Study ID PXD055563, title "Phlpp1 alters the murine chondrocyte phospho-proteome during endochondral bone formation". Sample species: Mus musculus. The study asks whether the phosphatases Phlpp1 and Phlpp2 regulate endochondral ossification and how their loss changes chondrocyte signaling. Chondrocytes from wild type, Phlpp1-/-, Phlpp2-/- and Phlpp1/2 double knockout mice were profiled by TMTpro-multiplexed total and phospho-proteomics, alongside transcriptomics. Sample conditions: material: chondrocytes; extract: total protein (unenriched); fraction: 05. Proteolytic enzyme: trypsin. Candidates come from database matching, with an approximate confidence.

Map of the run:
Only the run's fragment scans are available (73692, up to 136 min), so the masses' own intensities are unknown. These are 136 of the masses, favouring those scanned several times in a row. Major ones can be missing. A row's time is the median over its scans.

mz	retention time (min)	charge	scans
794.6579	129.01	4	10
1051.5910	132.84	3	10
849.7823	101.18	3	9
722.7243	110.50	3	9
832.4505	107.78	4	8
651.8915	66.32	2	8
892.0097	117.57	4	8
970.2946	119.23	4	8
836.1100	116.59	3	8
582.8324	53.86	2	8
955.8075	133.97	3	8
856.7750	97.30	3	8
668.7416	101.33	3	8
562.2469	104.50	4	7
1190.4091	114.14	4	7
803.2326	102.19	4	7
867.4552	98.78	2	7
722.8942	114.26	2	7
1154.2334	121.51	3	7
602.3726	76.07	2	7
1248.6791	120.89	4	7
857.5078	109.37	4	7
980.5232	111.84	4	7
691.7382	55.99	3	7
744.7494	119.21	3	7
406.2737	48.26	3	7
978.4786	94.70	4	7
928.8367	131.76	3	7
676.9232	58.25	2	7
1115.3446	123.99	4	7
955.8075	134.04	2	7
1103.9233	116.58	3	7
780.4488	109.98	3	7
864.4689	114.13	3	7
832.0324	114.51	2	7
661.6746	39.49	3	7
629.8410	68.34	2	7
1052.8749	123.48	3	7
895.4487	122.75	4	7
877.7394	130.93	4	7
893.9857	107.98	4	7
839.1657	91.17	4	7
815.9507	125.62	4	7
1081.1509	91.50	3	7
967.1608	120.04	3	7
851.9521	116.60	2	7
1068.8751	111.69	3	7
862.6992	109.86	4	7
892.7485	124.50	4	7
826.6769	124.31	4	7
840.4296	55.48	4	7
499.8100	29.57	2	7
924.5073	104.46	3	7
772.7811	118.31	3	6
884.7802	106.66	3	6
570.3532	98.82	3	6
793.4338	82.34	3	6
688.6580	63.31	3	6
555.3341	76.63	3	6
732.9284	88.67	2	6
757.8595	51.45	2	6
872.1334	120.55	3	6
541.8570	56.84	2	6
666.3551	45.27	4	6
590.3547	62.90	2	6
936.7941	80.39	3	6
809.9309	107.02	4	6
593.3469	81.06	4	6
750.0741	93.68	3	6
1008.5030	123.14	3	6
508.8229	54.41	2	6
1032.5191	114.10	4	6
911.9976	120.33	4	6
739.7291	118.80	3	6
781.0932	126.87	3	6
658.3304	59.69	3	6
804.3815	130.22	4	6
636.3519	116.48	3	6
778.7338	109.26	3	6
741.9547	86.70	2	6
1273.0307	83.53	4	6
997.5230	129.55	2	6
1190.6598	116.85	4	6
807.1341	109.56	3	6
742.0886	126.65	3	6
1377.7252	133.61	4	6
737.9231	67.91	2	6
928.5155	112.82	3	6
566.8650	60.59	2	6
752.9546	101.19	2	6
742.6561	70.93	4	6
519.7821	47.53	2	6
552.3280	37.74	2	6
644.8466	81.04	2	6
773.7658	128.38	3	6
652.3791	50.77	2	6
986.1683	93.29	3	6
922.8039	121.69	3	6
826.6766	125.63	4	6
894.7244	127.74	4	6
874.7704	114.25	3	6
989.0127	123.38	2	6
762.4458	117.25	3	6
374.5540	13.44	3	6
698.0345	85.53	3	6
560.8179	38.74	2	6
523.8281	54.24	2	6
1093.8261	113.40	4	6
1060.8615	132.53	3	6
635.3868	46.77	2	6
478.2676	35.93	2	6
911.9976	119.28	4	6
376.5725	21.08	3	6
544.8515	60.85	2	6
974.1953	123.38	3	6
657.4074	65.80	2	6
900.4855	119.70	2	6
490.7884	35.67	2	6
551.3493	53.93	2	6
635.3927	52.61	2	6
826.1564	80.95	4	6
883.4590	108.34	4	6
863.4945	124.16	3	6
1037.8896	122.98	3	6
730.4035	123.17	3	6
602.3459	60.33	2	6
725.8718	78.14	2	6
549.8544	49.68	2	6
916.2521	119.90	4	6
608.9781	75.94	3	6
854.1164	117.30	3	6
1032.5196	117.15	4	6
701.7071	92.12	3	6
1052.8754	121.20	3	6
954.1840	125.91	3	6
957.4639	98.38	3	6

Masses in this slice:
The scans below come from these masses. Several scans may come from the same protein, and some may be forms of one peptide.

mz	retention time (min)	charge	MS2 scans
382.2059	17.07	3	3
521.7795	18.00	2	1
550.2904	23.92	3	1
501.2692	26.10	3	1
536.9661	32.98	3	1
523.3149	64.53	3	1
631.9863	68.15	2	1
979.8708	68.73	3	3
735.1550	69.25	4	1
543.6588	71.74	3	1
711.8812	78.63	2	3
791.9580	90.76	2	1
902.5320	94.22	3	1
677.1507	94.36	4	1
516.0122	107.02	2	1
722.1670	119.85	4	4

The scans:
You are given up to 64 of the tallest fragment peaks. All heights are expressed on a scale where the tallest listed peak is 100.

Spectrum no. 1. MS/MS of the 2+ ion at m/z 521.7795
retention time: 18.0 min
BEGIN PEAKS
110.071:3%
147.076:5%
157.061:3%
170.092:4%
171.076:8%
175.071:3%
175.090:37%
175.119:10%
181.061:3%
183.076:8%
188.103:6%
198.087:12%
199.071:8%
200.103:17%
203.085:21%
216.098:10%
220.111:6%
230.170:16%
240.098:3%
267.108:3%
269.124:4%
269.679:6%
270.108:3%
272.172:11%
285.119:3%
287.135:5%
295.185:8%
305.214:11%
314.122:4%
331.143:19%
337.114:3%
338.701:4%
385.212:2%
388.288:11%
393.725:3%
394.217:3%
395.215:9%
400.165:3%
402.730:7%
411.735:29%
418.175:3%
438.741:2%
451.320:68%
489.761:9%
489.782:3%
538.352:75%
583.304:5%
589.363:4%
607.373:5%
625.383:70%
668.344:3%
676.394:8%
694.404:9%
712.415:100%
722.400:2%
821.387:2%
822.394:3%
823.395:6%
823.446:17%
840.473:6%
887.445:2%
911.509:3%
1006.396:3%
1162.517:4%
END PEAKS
Best match: MAQSSSK(+304.21)
Probability: 99%
Lower-ranked matches: n/a
Peak assignments: {"712.415": "y4", "538.352": "y2", "625.383": "y3", "451.320": "y1", "175.090": "a2", "411.735": "y5-18^2", "203.085": "b2", "331.143": "b3", "200.103": "internal AQ", "823.446": "y5-17", "198.087": "internal QS-18", "305.214": "tag ion", "216.098": "internal QS", "694.404": "y4-18", "840.473": "y5", "188.103": "internal QS-28", "607.373": "y3-18", "287.135": "internal AQS", "147.076": "internal SS-28", "269.124": "internal AQS-18", "175.071": "internal SS", "157.061": "internal SS-18", "418.175": "b4", "400.165": "b4-18", "911.509": "y6"}

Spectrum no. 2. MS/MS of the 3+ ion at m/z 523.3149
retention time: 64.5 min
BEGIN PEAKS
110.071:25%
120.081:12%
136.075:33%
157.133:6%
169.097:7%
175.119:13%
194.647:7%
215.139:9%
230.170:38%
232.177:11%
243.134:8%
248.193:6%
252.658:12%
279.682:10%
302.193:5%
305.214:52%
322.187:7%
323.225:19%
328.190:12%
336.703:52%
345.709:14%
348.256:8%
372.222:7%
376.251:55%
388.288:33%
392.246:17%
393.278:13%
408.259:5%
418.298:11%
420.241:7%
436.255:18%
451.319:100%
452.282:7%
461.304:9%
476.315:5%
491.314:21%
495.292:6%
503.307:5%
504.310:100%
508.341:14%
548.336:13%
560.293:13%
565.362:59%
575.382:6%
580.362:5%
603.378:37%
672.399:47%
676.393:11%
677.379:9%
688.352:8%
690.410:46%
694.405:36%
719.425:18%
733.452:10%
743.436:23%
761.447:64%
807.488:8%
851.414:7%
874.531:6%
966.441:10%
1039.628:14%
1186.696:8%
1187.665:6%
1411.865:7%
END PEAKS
Best match: (+304.21)-AQVSALENK(+304.21)
Probability: 99%
Lower-ranked matches: n/a
Peak assignments: {"504.310": "b2", "451.319": "y1", "761.447": "b5", "565.362": "y2", "376.251": "b1", "305.214": "tag ion", "672.399": "b4-18", "690.410": "b4", "603.378": "b3", "694.405": "y3", "743.436": "b5-18", "548.336": "y2-17", "676.393": "y3-18", "733.452": "a5", "677.379": "y3-17", "215.139": "internal LE-28", "807.488": "y4", "243.134": "internal LE", "348.256": "a1", "874.531": "b6", "575.382": "a3", "476.315": "a2"}
Probably mixed in: (+304.21)-SVIDYQTHFR [z=3] - y1 175.119, y2 322.187, b2 491.314, y4 560.293, y5 688.352, b4 719.425, y6 851.414, y7 966.441

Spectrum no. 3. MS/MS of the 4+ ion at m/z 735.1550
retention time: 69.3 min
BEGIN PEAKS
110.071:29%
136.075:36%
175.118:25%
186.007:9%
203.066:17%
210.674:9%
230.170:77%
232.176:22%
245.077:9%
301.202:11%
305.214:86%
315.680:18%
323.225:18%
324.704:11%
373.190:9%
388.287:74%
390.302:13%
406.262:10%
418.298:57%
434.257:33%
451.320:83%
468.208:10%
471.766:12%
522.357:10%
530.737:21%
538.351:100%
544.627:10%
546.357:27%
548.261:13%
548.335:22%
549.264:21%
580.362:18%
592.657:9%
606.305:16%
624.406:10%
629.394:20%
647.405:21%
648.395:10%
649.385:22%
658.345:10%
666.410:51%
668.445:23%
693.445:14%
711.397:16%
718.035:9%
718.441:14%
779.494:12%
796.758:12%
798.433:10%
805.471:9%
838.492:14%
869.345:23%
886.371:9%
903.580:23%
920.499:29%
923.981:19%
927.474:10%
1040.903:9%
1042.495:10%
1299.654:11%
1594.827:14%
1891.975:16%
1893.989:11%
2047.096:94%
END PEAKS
Best match: (+304.21)-LQTASDESYK(+304.21)DPTNIQSK(+304.21)
Probability: 99%
Lower-ranked matches: n/a
Peak assignments: {"538.351": "y2", "305.214": "tag ion", "451.320": "y1", "418.298": "b1", "666.410": "y3", "136.075": "immonium Y", "920.499": "b6", "546.357": "b2", "649.385": "y3-17", "647.405": "b3", "629.394": "b3-18", "923.981": "b11^2", "711.397": "internal YK(+304.21)D", "718.441": "b4", "390.302": "a1", "779.494": "y4", "324.704": "y3-18^2", "798.433": "internal SYK(+304.21)D", "648.395": "y3-18", "805.471": "b5"}

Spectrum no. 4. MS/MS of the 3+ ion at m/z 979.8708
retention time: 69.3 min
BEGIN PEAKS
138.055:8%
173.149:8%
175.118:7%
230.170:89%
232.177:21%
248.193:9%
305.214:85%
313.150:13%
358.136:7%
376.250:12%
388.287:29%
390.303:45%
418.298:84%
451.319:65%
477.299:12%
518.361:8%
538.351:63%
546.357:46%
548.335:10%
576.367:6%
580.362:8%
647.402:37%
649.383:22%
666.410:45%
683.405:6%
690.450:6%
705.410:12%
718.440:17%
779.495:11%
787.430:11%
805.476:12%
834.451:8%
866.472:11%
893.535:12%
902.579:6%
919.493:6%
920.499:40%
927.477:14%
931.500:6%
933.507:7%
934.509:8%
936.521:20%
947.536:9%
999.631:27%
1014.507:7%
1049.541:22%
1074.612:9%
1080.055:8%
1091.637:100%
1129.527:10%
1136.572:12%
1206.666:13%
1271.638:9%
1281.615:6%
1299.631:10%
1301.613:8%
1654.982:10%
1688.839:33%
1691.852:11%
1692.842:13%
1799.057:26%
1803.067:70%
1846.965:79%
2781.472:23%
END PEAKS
Same neutral mass as scan 3, at another charge and at about the same time. The peaks in common include scan 3's b3, b4, b5, b6, y1, y2, y3 and y4.
Best match: (+304.21)-LQTASDESYK(+304.21)DPTNIQSK(+304.21)
Probability: 99%
Lower-ranked matches: n/a
Peak assignments: {"1091.637": "y7", "305.214": "tag ion", "418.298": "b1", "1846.965": "b11", "451.319": "y1", "538.351": "y2", "546.357": "b2", "666.410": "y3", "390.303": "a1", "920.499": "b6", "647.402": "b3", "649.383": "y3-17", "1049.541": "b7", "936.521": "y11-17^2", "718.440": "b4", "313.150": "internal PTN", "1206.666": "y8", "805.476": "b5", "893.535": "y5", "1136.572": "b8", "779.495": "y4", "866.472": "b10^2", "1299.631": "b9", "548.335": "internal K(+304.21)D", "1271.638": "a9", "1074.612": "y7-17", "1080.055": "b14^2", "518.361": "a2", "690.450": "a4", "1281.615": "b9-18", "683.405": "internal SYK(+304.21)"}

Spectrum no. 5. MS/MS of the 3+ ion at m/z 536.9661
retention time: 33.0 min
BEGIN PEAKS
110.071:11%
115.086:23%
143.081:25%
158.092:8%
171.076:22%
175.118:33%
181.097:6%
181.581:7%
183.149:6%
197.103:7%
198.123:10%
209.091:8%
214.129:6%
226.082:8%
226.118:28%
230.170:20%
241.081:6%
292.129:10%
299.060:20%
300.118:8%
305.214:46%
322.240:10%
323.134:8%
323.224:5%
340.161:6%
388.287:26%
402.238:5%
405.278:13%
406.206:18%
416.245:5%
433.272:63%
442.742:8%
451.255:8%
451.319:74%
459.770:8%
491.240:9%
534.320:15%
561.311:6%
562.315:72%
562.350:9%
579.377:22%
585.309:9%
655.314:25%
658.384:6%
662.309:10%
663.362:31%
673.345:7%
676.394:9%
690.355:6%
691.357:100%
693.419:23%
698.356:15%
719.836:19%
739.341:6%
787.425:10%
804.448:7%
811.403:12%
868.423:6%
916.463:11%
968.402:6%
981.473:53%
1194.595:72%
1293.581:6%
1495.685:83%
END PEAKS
Best match: (+304.21)-QEEPQNQK(+304.21)
Probability: 99%
Lower-ranked matches: n/a
Peak assignments: {"691.357": "b3", "451.319": "y1", "562.315": "b2", "433.272": "b1", "305.214": "tag ion", "663.362": "a3", "693.419": "y3", "579.377": "y2", "534.320": "a2", "405.278": "a1", "916.463": "b5", "562.350": "y2-17", "676.394": "y3-17", "459.770": "y5^2", "451.255": "y5-17^2", "673.345": "b3-18", "804.448": "y4-17", "340.161": "internal PQN"}

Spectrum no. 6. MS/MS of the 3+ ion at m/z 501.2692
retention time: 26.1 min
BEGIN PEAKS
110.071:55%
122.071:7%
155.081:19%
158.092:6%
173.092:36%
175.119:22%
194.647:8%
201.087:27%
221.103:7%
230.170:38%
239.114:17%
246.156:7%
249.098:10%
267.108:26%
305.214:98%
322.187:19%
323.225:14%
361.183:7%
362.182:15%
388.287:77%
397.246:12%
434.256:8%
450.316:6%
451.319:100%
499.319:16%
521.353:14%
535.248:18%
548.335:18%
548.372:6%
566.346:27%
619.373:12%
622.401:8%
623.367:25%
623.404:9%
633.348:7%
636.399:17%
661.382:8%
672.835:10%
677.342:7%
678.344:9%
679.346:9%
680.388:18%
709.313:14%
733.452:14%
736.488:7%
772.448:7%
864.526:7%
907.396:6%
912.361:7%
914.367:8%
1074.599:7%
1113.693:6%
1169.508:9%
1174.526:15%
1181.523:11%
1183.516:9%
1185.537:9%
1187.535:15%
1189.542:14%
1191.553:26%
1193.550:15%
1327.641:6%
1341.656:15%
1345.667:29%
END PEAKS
Best match: (+304.21)-EC(+57.02)DEGRK(+304.21)
Probability: 80%
Lower-ranked matches: something else 20%
Peak assignments: {"451.319": "y1", "305.214": "tag ion", "709.313": "b3", "397.246": "y4^2", "434.256": "b1"}

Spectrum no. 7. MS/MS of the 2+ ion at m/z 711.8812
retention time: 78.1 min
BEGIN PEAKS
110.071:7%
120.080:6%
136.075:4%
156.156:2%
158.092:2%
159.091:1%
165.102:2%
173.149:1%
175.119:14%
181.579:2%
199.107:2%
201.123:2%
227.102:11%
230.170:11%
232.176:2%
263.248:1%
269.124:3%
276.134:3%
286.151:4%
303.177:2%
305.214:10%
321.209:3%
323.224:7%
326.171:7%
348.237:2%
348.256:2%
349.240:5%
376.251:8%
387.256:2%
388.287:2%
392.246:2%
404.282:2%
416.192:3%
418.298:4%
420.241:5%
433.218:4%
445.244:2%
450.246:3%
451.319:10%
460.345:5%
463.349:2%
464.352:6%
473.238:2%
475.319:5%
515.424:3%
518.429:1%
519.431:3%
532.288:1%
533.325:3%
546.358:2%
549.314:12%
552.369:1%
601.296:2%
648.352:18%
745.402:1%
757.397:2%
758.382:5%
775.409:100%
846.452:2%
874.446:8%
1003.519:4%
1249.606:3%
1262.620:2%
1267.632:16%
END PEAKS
Best match: (+304.21)-DLDPEVFQR
Probability: 99%
Lower-ranked matches: n/a
Peak assignments: {"775.409": "y6", "648.352": "b3", "175.119": "y1", "549.314": "y4", "227.102": "internal PE", "305.214": "tag ion", "874.446": "b5", "326.171": "internal LDP", "120.080": "immonium F", "420.241": "b1", "758.382": "y6-17", "1003.519": "y8", "286.151": "y2-17", "433.218": "y3-17", "276.134": "internal FQ", "450.246": "y3", "533.325": "b2", "158.092": "y1-17", "303.177": "y2", "199.107": "internal PE-28", "392.246": "a1", "846.452": "a5", "473.238": "internal PEVF", "601.296": "internal PEVFQ", "757.397": "y6-18", "532.288": "y4-17", "745.402": "b4"}

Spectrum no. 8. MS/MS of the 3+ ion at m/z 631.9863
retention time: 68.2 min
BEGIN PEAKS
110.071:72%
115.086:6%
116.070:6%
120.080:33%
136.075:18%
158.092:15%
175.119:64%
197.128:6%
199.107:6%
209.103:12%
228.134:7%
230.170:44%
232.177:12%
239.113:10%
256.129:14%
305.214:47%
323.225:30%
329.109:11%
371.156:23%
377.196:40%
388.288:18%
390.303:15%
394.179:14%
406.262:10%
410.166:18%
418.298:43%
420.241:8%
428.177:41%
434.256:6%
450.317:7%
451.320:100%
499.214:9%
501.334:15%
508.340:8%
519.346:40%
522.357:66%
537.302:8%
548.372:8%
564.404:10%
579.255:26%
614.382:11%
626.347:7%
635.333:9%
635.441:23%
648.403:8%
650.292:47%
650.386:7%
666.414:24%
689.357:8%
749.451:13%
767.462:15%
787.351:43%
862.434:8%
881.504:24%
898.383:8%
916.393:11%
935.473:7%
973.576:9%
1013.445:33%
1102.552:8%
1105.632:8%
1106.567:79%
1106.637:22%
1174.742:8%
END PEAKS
Best match: (+304.21)-ITFTNPEHASDAMR
Probability: 99%
Lower-ranked matches: n/a
Peak assignments: {"110.071": "immonium H", "175.119": "y1", "650.292": "y6", "305.214": "tag ion", "787.351": "y7", "418.298": "b1", "377.196": "y3", "519.346": "b2", "120.080": "immonium F", "1013.445": "y9", "579.255": "y5", "881.504": "b5", "666.414": "b3", "390.303": "a1", "501.334": "b2-18", "767.462": "b4", "158.092": "y1-17", "394.179": "y7^2", "749.451": "b4-18", "209.103": "internal HA", "916.393": "y8", "898.383": "y8-18", "648.403": "b3-18"}

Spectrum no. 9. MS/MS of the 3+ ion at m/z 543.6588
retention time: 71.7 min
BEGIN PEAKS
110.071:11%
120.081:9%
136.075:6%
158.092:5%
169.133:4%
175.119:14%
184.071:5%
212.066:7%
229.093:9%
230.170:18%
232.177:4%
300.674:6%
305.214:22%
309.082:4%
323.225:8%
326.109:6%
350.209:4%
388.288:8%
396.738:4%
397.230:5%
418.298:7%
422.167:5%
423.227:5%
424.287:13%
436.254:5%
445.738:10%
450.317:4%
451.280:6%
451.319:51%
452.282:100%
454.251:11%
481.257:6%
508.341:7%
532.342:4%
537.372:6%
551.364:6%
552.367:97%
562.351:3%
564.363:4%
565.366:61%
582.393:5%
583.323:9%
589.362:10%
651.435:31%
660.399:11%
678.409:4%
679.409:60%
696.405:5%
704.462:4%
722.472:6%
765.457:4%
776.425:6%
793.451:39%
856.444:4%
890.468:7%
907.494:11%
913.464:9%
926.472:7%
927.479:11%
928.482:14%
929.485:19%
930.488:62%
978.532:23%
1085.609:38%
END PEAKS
Best match: (+304.21)-FINNNAVTK(+304.21)
Probability: 99%
Lower-ranked matches: n/a
Peak assignments: {"452.282": "b1", "552.367": "y2", "565.366": "b2", "679.409": "b3", "451.319": "y1", "793.451": "b4", "651.435": "y3", "978.532": "b6", "305.214": "tag ion", "424.287": "a1", "907.494": "b5", "120.081": "immonium F", "229.093": "internal NN", "890.468": "b5-17", "537.372": "a2", "722.472": "y4", "776.425": "b4-17", "765.457": "a4", "704.462": "y4-18"}

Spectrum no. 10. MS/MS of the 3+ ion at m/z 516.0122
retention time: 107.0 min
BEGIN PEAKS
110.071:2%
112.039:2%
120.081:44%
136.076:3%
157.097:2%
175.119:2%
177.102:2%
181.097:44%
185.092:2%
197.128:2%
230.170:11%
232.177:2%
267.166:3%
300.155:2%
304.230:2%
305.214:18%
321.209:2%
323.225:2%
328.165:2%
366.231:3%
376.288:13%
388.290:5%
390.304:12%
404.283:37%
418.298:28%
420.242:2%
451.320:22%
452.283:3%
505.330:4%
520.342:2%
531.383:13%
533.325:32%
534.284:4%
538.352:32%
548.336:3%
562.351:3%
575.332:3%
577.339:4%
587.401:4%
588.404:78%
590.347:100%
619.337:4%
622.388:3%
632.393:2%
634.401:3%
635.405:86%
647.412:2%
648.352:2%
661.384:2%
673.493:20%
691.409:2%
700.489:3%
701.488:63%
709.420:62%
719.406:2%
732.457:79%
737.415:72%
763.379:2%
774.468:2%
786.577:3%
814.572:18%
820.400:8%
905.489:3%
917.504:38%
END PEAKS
Best match: (+304.21)-ILGILPPSK(+304.21)
Probability: 99%
Lower-ranked matches: n/a
Peak assignments: {"635.405": "y3", "732.457": "y4", "588.404": "b3", "701.488": "b4", "538.352": "y2", "418.298": "b1", "451.320": "y1", "673.493": "a4", "305.214": "tag ion", "814.572": "b5", "531.383": "b2", "390.304": "a1", "786.577": "a5", "520.342": "y2-18", "185.092": "internal PS", "157.097": "internal PS-28"}

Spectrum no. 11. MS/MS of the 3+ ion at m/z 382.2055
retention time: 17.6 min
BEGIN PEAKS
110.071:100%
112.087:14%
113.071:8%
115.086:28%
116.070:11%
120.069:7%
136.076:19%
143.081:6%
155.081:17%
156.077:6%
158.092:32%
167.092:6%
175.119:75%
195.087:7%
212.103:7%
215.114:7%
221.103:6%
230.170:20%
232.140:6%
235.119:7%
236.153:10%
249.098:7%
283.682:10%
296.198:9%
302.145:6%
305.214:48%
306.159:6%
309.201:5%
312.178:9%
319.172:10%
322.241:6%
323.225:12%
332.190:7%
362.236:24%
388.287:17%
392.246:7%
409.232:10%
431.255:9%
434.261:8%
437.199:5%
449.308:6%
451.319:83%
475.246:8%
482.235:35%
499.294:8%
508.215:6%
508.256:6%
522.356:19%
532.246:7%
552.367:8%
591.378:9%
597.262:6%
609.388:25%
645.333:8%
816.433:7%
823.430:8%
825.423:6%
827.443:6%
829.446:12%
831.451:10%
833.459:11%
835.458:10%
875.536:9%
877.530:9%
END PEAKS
Best match: (+304.21)-SRDYSGR
Probability: 99%
Lower-ranked matches: n/a
Peak assignments: {"175.119": "y1", "305.214": "tag ion", "482.235": "y4", "158.092": "y1-17", "136.076": "immonium Y", "112.087": "immonium R-17", "319.172": "y3", "215.114": "y2-17", "332.190": "b3^2", "392.246": "b1", "302.145": "y3-17", "232.140": "y2", "597.262": "y5"}

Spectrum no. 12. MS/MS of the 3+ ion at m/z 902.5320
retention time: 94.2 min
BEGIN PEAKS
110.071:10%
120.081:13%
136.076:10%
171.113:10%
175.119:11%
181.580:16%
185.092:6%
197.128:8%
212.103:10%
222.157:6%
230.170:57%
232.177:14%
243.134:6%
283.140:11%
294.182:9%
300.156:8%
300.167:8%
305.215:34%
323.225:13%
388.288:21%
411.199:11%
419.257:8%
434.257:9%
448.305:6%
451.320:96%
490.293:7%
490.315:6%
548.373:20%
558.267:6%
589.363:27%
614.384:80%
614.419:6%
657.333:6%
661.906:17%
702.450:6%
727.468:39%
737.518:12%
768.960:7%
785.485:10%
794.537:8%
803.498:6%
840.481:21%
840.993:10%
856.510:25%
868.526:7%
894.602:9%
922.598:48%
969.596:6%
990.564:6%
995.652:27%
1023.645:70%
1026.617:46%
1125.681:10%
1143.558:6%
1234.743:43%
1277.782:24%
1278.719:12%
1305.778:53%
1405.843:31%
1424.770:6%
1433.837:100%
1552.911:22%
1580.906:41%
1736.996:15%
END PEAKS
Best match: (+304.21)-K(+304.21)GQTPGGAQFVGLELYK(+304.21)
Probability: 99%
Lower-ranked matches: n/a
Peak assignments: {"1433.837": "b9", "451.320": "y1", "614.384": "y2", "1023.645": "b4", "1305.778": "b8", "922.598": "b3", "1026.617": "y6", "1234.743": "b7", "1580.906": "b10", "727.468": "y3", "305.215": "tag ion", "1405.843": "a9", "995.652": "a4", "589.363": "b6^2", "856.510": "y4", "1277.782": "a8", "1552.911": "a10", "1736.996": "b12", "120.081": "immonium F", "737.518": "b1", "411.199": "internal PGGAQ", "283.140": "internal PGGA", "136.076": "immonium Y", "1125.681": "y7", "212.103": "internal PGG", "171.113": "internal GL", "894.602": "a3", "794.537": "b2", "300.156": "internal GLE", "558.267": "internal PGGAQF", "243.134": "internal LE", "969.596": "y5"}

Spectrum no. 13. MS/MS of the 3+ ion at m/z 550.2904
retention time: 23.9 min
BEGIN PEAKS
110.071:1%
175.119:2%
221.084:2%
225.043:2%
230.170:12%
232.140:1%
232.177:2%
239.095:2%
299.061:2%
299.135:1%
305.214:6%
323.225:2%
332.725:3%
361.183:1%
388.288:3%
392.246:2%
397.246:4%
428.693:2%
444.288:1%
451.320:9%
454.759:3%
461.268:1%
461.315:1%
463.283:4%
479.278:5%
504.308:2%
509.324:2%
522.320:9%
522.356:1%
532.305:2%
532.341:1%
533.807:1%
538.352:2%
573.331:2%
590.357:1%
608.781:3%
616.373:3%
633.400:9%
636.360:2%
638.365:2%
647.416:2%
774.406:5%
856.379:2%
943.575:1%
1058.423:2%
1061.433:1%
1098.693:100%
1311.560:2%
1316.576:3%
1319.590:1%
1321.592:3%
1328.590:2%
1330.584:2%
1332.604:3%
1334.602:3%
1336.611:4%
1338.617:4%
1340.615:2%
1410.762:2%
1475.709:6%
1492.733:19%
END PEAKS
Best match: (+304.21)-REC(+47.98)DEGRK(+304.21)
Probability: 40%
Lower-ranked matches: something else 60%
Peak assignments: {"451.320": "y1", "305.214": "tag ion", "397.246": "y4^2", "332.725": "y3^2", "454.759": "y5^2", "856.379": "b4", "573.331": "b2-17", "647.416": "y3-17", "428.693": "b4^2", "590.357": "b2", "461.315": "b1"}

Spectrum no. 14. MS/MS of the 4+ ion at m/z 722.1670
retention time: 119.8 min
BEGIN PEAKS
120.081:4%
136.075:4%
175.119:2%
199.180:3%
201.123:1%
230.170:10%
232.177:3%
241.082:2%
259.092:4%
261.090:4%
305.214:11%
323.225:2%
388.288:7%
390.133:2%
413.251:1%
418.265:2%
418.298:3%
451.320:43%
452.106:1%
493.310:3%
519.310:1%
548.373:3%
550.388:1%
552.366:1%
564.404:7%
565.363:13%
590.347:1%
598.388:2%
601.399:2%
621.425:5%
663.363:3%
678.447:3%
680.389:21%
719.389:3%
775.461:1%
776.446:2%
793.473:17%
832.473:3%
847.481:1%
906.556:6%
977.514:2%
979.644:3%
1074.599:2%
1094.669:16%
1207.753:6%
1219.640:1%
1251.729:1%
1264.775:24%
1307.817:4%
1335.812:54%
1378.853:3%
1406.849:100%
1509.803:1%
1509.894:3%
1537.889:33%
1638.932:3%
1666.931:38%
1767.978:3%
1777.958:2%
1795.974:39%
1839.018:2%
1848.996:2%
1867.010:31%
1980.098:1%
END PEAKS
Best match: (+304.21)-K(+304.21)IEDLGAAMEEALILDNK(+304.21)
Probability: 98%
Lower-ranked matches: n/a
Peak assignments: {"1406.849": "b8", "1335.812": "b7", "451.320": "y1", "1795.974": "b11", "1666.931": "b10", "1537.889": "b9", "1867.010": "b12", "1264.775": "b6", "680.389": "y3", "793.473": "y4", "1094.669": "b4", "565.363": "y2", "305.214": "tag ion", "1207.753": "b5", "906.556": "y5", "1307.817": "a7", "261.090": "internal ME", "259.092": "internal EE", "1767.978": "a11", "1378.853": "a8", "1638.932": "a10", "1509.894": "a9", "663.363": "y3-17", "979.644": "b3", "776.446": "y4-17", "390.133": "internal MEE", "241.082": "internal EE-18", "1848.996": "b12-18", "1839.018": "a12", "1777.958": "b11-18", "1980.098": "b13", "775.461": "y4-18"}

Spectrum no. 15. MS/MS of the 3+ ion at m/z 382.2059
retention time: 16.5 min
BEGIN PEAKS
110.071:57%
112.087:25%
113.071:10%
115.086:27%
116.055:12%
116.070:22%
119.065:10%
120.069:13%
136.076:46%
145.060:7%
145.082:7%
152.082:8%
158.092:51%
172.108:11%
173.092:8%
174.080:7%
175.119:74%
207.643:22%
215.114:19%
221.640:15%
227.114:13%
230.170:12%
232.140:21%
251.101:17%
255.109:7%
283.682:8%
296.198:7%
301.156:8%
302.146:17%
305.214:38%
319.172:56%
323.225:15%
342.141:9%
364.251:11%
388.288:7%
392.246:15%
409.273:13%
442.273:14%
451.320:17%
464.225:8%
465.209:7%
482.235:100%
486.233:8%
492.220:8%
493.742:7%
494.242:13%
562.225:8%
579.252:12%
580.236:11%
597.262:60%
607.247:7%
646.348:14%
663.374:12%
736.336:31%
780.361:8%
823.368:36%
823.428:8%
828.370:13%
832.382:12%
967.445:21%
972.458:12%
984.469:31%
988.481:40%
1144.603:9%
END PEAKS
The same precursor as scan 11. Recurring here: that scan's b1, y1, y2, y3, y4 and y5.
Best match: (+304.21)-SRDYSGR
Probability: 99%
Lower-ranked matches: n/a
Peak assignments: {"482.235": "y4", "175.119": "y1", "597.262": "y5", "319.172": "y3", "158.092": "y1-17", "136.076": "immonium Y", "305.214": "tag ion", "736.336": "y6-17", "112.087": "immonium R-17", "232.140": "y2", "215.114": "y2-17", "302.146": "y3-17", "251.101": "internal YS", "392.246": "b1", "646.348": "b3-17", "663.374": "b3", "579.252": "y5-18", "580.236": "y5-17", "364.251": "a1", "1144.603": "precursor", "464.225": "y4-18", "145.060": "internal SG", "465.209": "y4-17"}

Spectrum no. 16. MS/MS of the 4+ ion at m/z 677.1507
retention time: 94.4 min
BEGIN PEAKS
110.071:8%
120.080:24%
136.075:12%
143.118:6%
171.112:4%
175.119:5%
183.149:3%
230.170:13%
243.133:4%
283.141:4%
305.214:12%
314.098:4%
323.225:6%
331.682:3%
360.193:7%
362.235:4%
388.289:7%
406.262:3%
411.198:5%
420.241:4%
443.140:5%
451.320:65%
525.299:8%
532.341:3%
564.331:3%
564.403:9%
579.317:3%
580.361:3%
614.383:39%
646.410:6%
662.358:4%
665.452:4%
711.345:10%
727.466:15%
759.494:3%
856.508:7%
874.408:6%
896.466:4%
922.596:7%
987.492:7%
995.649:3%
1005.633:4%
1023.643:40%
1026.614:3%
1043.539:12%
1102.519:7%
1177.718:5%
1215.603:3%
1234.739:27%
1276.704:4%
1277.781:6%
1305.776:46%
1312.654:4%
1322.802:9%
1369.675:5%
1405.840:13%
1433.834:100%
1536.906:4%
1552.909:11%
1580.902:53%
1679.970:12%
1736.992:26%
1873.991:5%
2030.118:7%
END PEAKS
Same neutral mass as scan 12, at another charge and at about the same time. The peaks in common include scan 12's b9, b10, b12, y1, y2, y3, y4 and y6.
Best match: (+304.21)-K(+304.21)GQTPGGAQFVGLELYK(+304.21)
Probability: 98%
Lower-ranked matches: n/a
Peak assignments: {"1433.834": "b9", "451.320": "y1", "1580.902": "b10", "1305.776": "b8", "1023.643": "b4", "614.383": "y2", "1234.739": "b7", "1736.992": "b12", "120.080": "immonium F", "727.466": "y3", "1405.840": "a9", "136.075": "immonium Y", "305.214": "tag ion", "1679.970": "b11", "1552.909": "a10", "856.508": "y4", "922.596": "b3", "1277.781": "a8", "143.118": "internal GL-28", "411.198": "internal PGGAQ", "1177.718": "b6", "171.112": "internal GL", "1005.633": "b4-18", "420.241": "y4-17^2", "243.133": "internal LE", "283.141": "internal PGGA", "995.649": "a4", "1026.614": "y6", "580.361": "b6-18^2"}

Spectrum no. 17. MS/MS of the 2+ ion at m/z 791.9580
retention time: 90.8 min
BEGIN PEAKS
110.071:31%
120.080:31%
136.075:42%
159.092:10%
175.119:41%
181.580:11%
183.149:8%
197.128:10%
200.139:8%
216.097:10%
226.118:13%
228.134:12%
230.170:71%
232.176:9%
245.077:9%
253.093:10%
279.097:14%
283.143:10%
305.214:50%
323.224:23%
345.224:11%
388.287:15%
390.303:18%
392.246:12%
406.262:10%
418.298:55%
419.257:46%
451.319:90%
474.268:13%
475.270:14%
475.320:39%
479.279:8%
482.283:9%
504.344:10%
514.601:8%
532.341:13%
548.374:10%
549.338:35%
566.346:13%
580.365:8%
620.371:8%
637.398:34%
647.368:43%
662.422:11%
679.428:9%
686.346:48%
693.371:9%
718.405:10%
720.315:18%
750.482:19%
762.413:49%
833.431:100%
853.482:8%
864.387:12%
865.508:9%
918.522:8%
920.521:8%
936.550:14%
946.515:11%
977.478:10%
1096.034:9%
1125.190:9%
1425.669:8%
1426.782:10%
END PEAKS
Best match: (+304.21)-NLDADIWK(+304.21)
Probability: 99%
Lower-ranked matches: n/a
Peak assignments: {"833.431": "b5", "451.319": "y1", "305.214": "tag ion", "419.257": "b1", "647.368": "b3", "637.398": "y2", "750.482": "y3", "936.550": "y5", "532.341": "b2", "946.515": "b6", "504.344": "a2", "159.092": "immonium W", "718.405": "b4", "865.508": "y4", "918.522": "a6", "620.371": "y2-17"}

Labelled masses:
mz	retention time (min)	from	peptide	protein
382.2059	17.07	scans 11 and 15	(+304.21)-SRDYSGR	a variant or close relative of Rbm3
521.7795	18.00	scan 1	MAQSSSK(+304.21)	Cul1
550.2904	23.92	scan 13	(+304.21)-REC(+47.98)DEGRK(+304.21) (only a guess)	Cul1, if the peptide is right
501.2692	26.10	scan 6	(+304.21)-EC(+57.02)DEGRK(+304.21) (uncertain)	Cul1, if the peptide is right
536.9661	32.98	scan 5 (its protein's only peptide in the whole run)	(+304.21)-QEEPQNQK(+304.21)	Pml (rests on one peptide)
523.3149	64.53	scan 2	(+304.21)-AQVSALENK(+304.21)	Clip2
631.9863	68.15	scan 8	(+304.21)-ITFTNPEHASDAMR	Rbm3
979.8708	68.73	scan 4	(+304.21)-LQTASDESYK(+304.21)DPTNIQSK(+304.21)	Sptan1
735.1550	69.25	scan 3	(+304.21)-LQTASDESYK(+304.21)DPTNIQSK(+304.21)	Sptan1
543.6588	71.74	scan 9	(+304.21)-FINNNAVTK(+304.21)	Cul1
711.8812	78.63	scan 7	(+304.21)-DLDPEVFQR	Ubr4
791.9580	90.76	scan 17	(+304.21)-NLDADIWK(+304.21)	Ubr4
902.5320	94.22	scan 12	(+304.21)-K(+304.21)GQTPGGAQFVGLELYK(+304.21)	Cul1
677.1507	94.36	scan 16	(+304.21)-K(+304.21)GQTPGGAQFVGLELYK(+304.21)	Cul1
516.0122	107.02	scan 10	(+304.21)-ILGILPPSK(+304.21)	Ubr4
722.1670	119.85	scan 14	(+304.21)-K(+304.21)IEDLGAAMEEALILDNK(+304.21)	Sptan1

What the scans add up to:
- Scans 1, 9, 12 and 16: 3 peptides of Cullin-1 (Cul1, Q9WTX6). These scans cover residues 74-90 and 402-417 of its 776 residues. Scans 6 and 13 may belong here too.
- Scans 3, 4 and 14: 2 peptides of Spectrin alpha chain, non-erythrocytic 1 (Sptan1, P16546). These scans cover residues 1571-1588 and 2264-2281 of its 2472 residues.
- Scans 7, 10 and 17: 3 peptides of E3 ubiquitin-protein ligase UBR4 (Ubr4, A2AN08). These scans cover residues 1009-1017, 2562-2570 and 4701-4708 of its 5180 residues.
- Scans 8, 11 and 15: 2 peptides of RNA-binding protein 3 (Rbm3, O89086) or of its close relatives.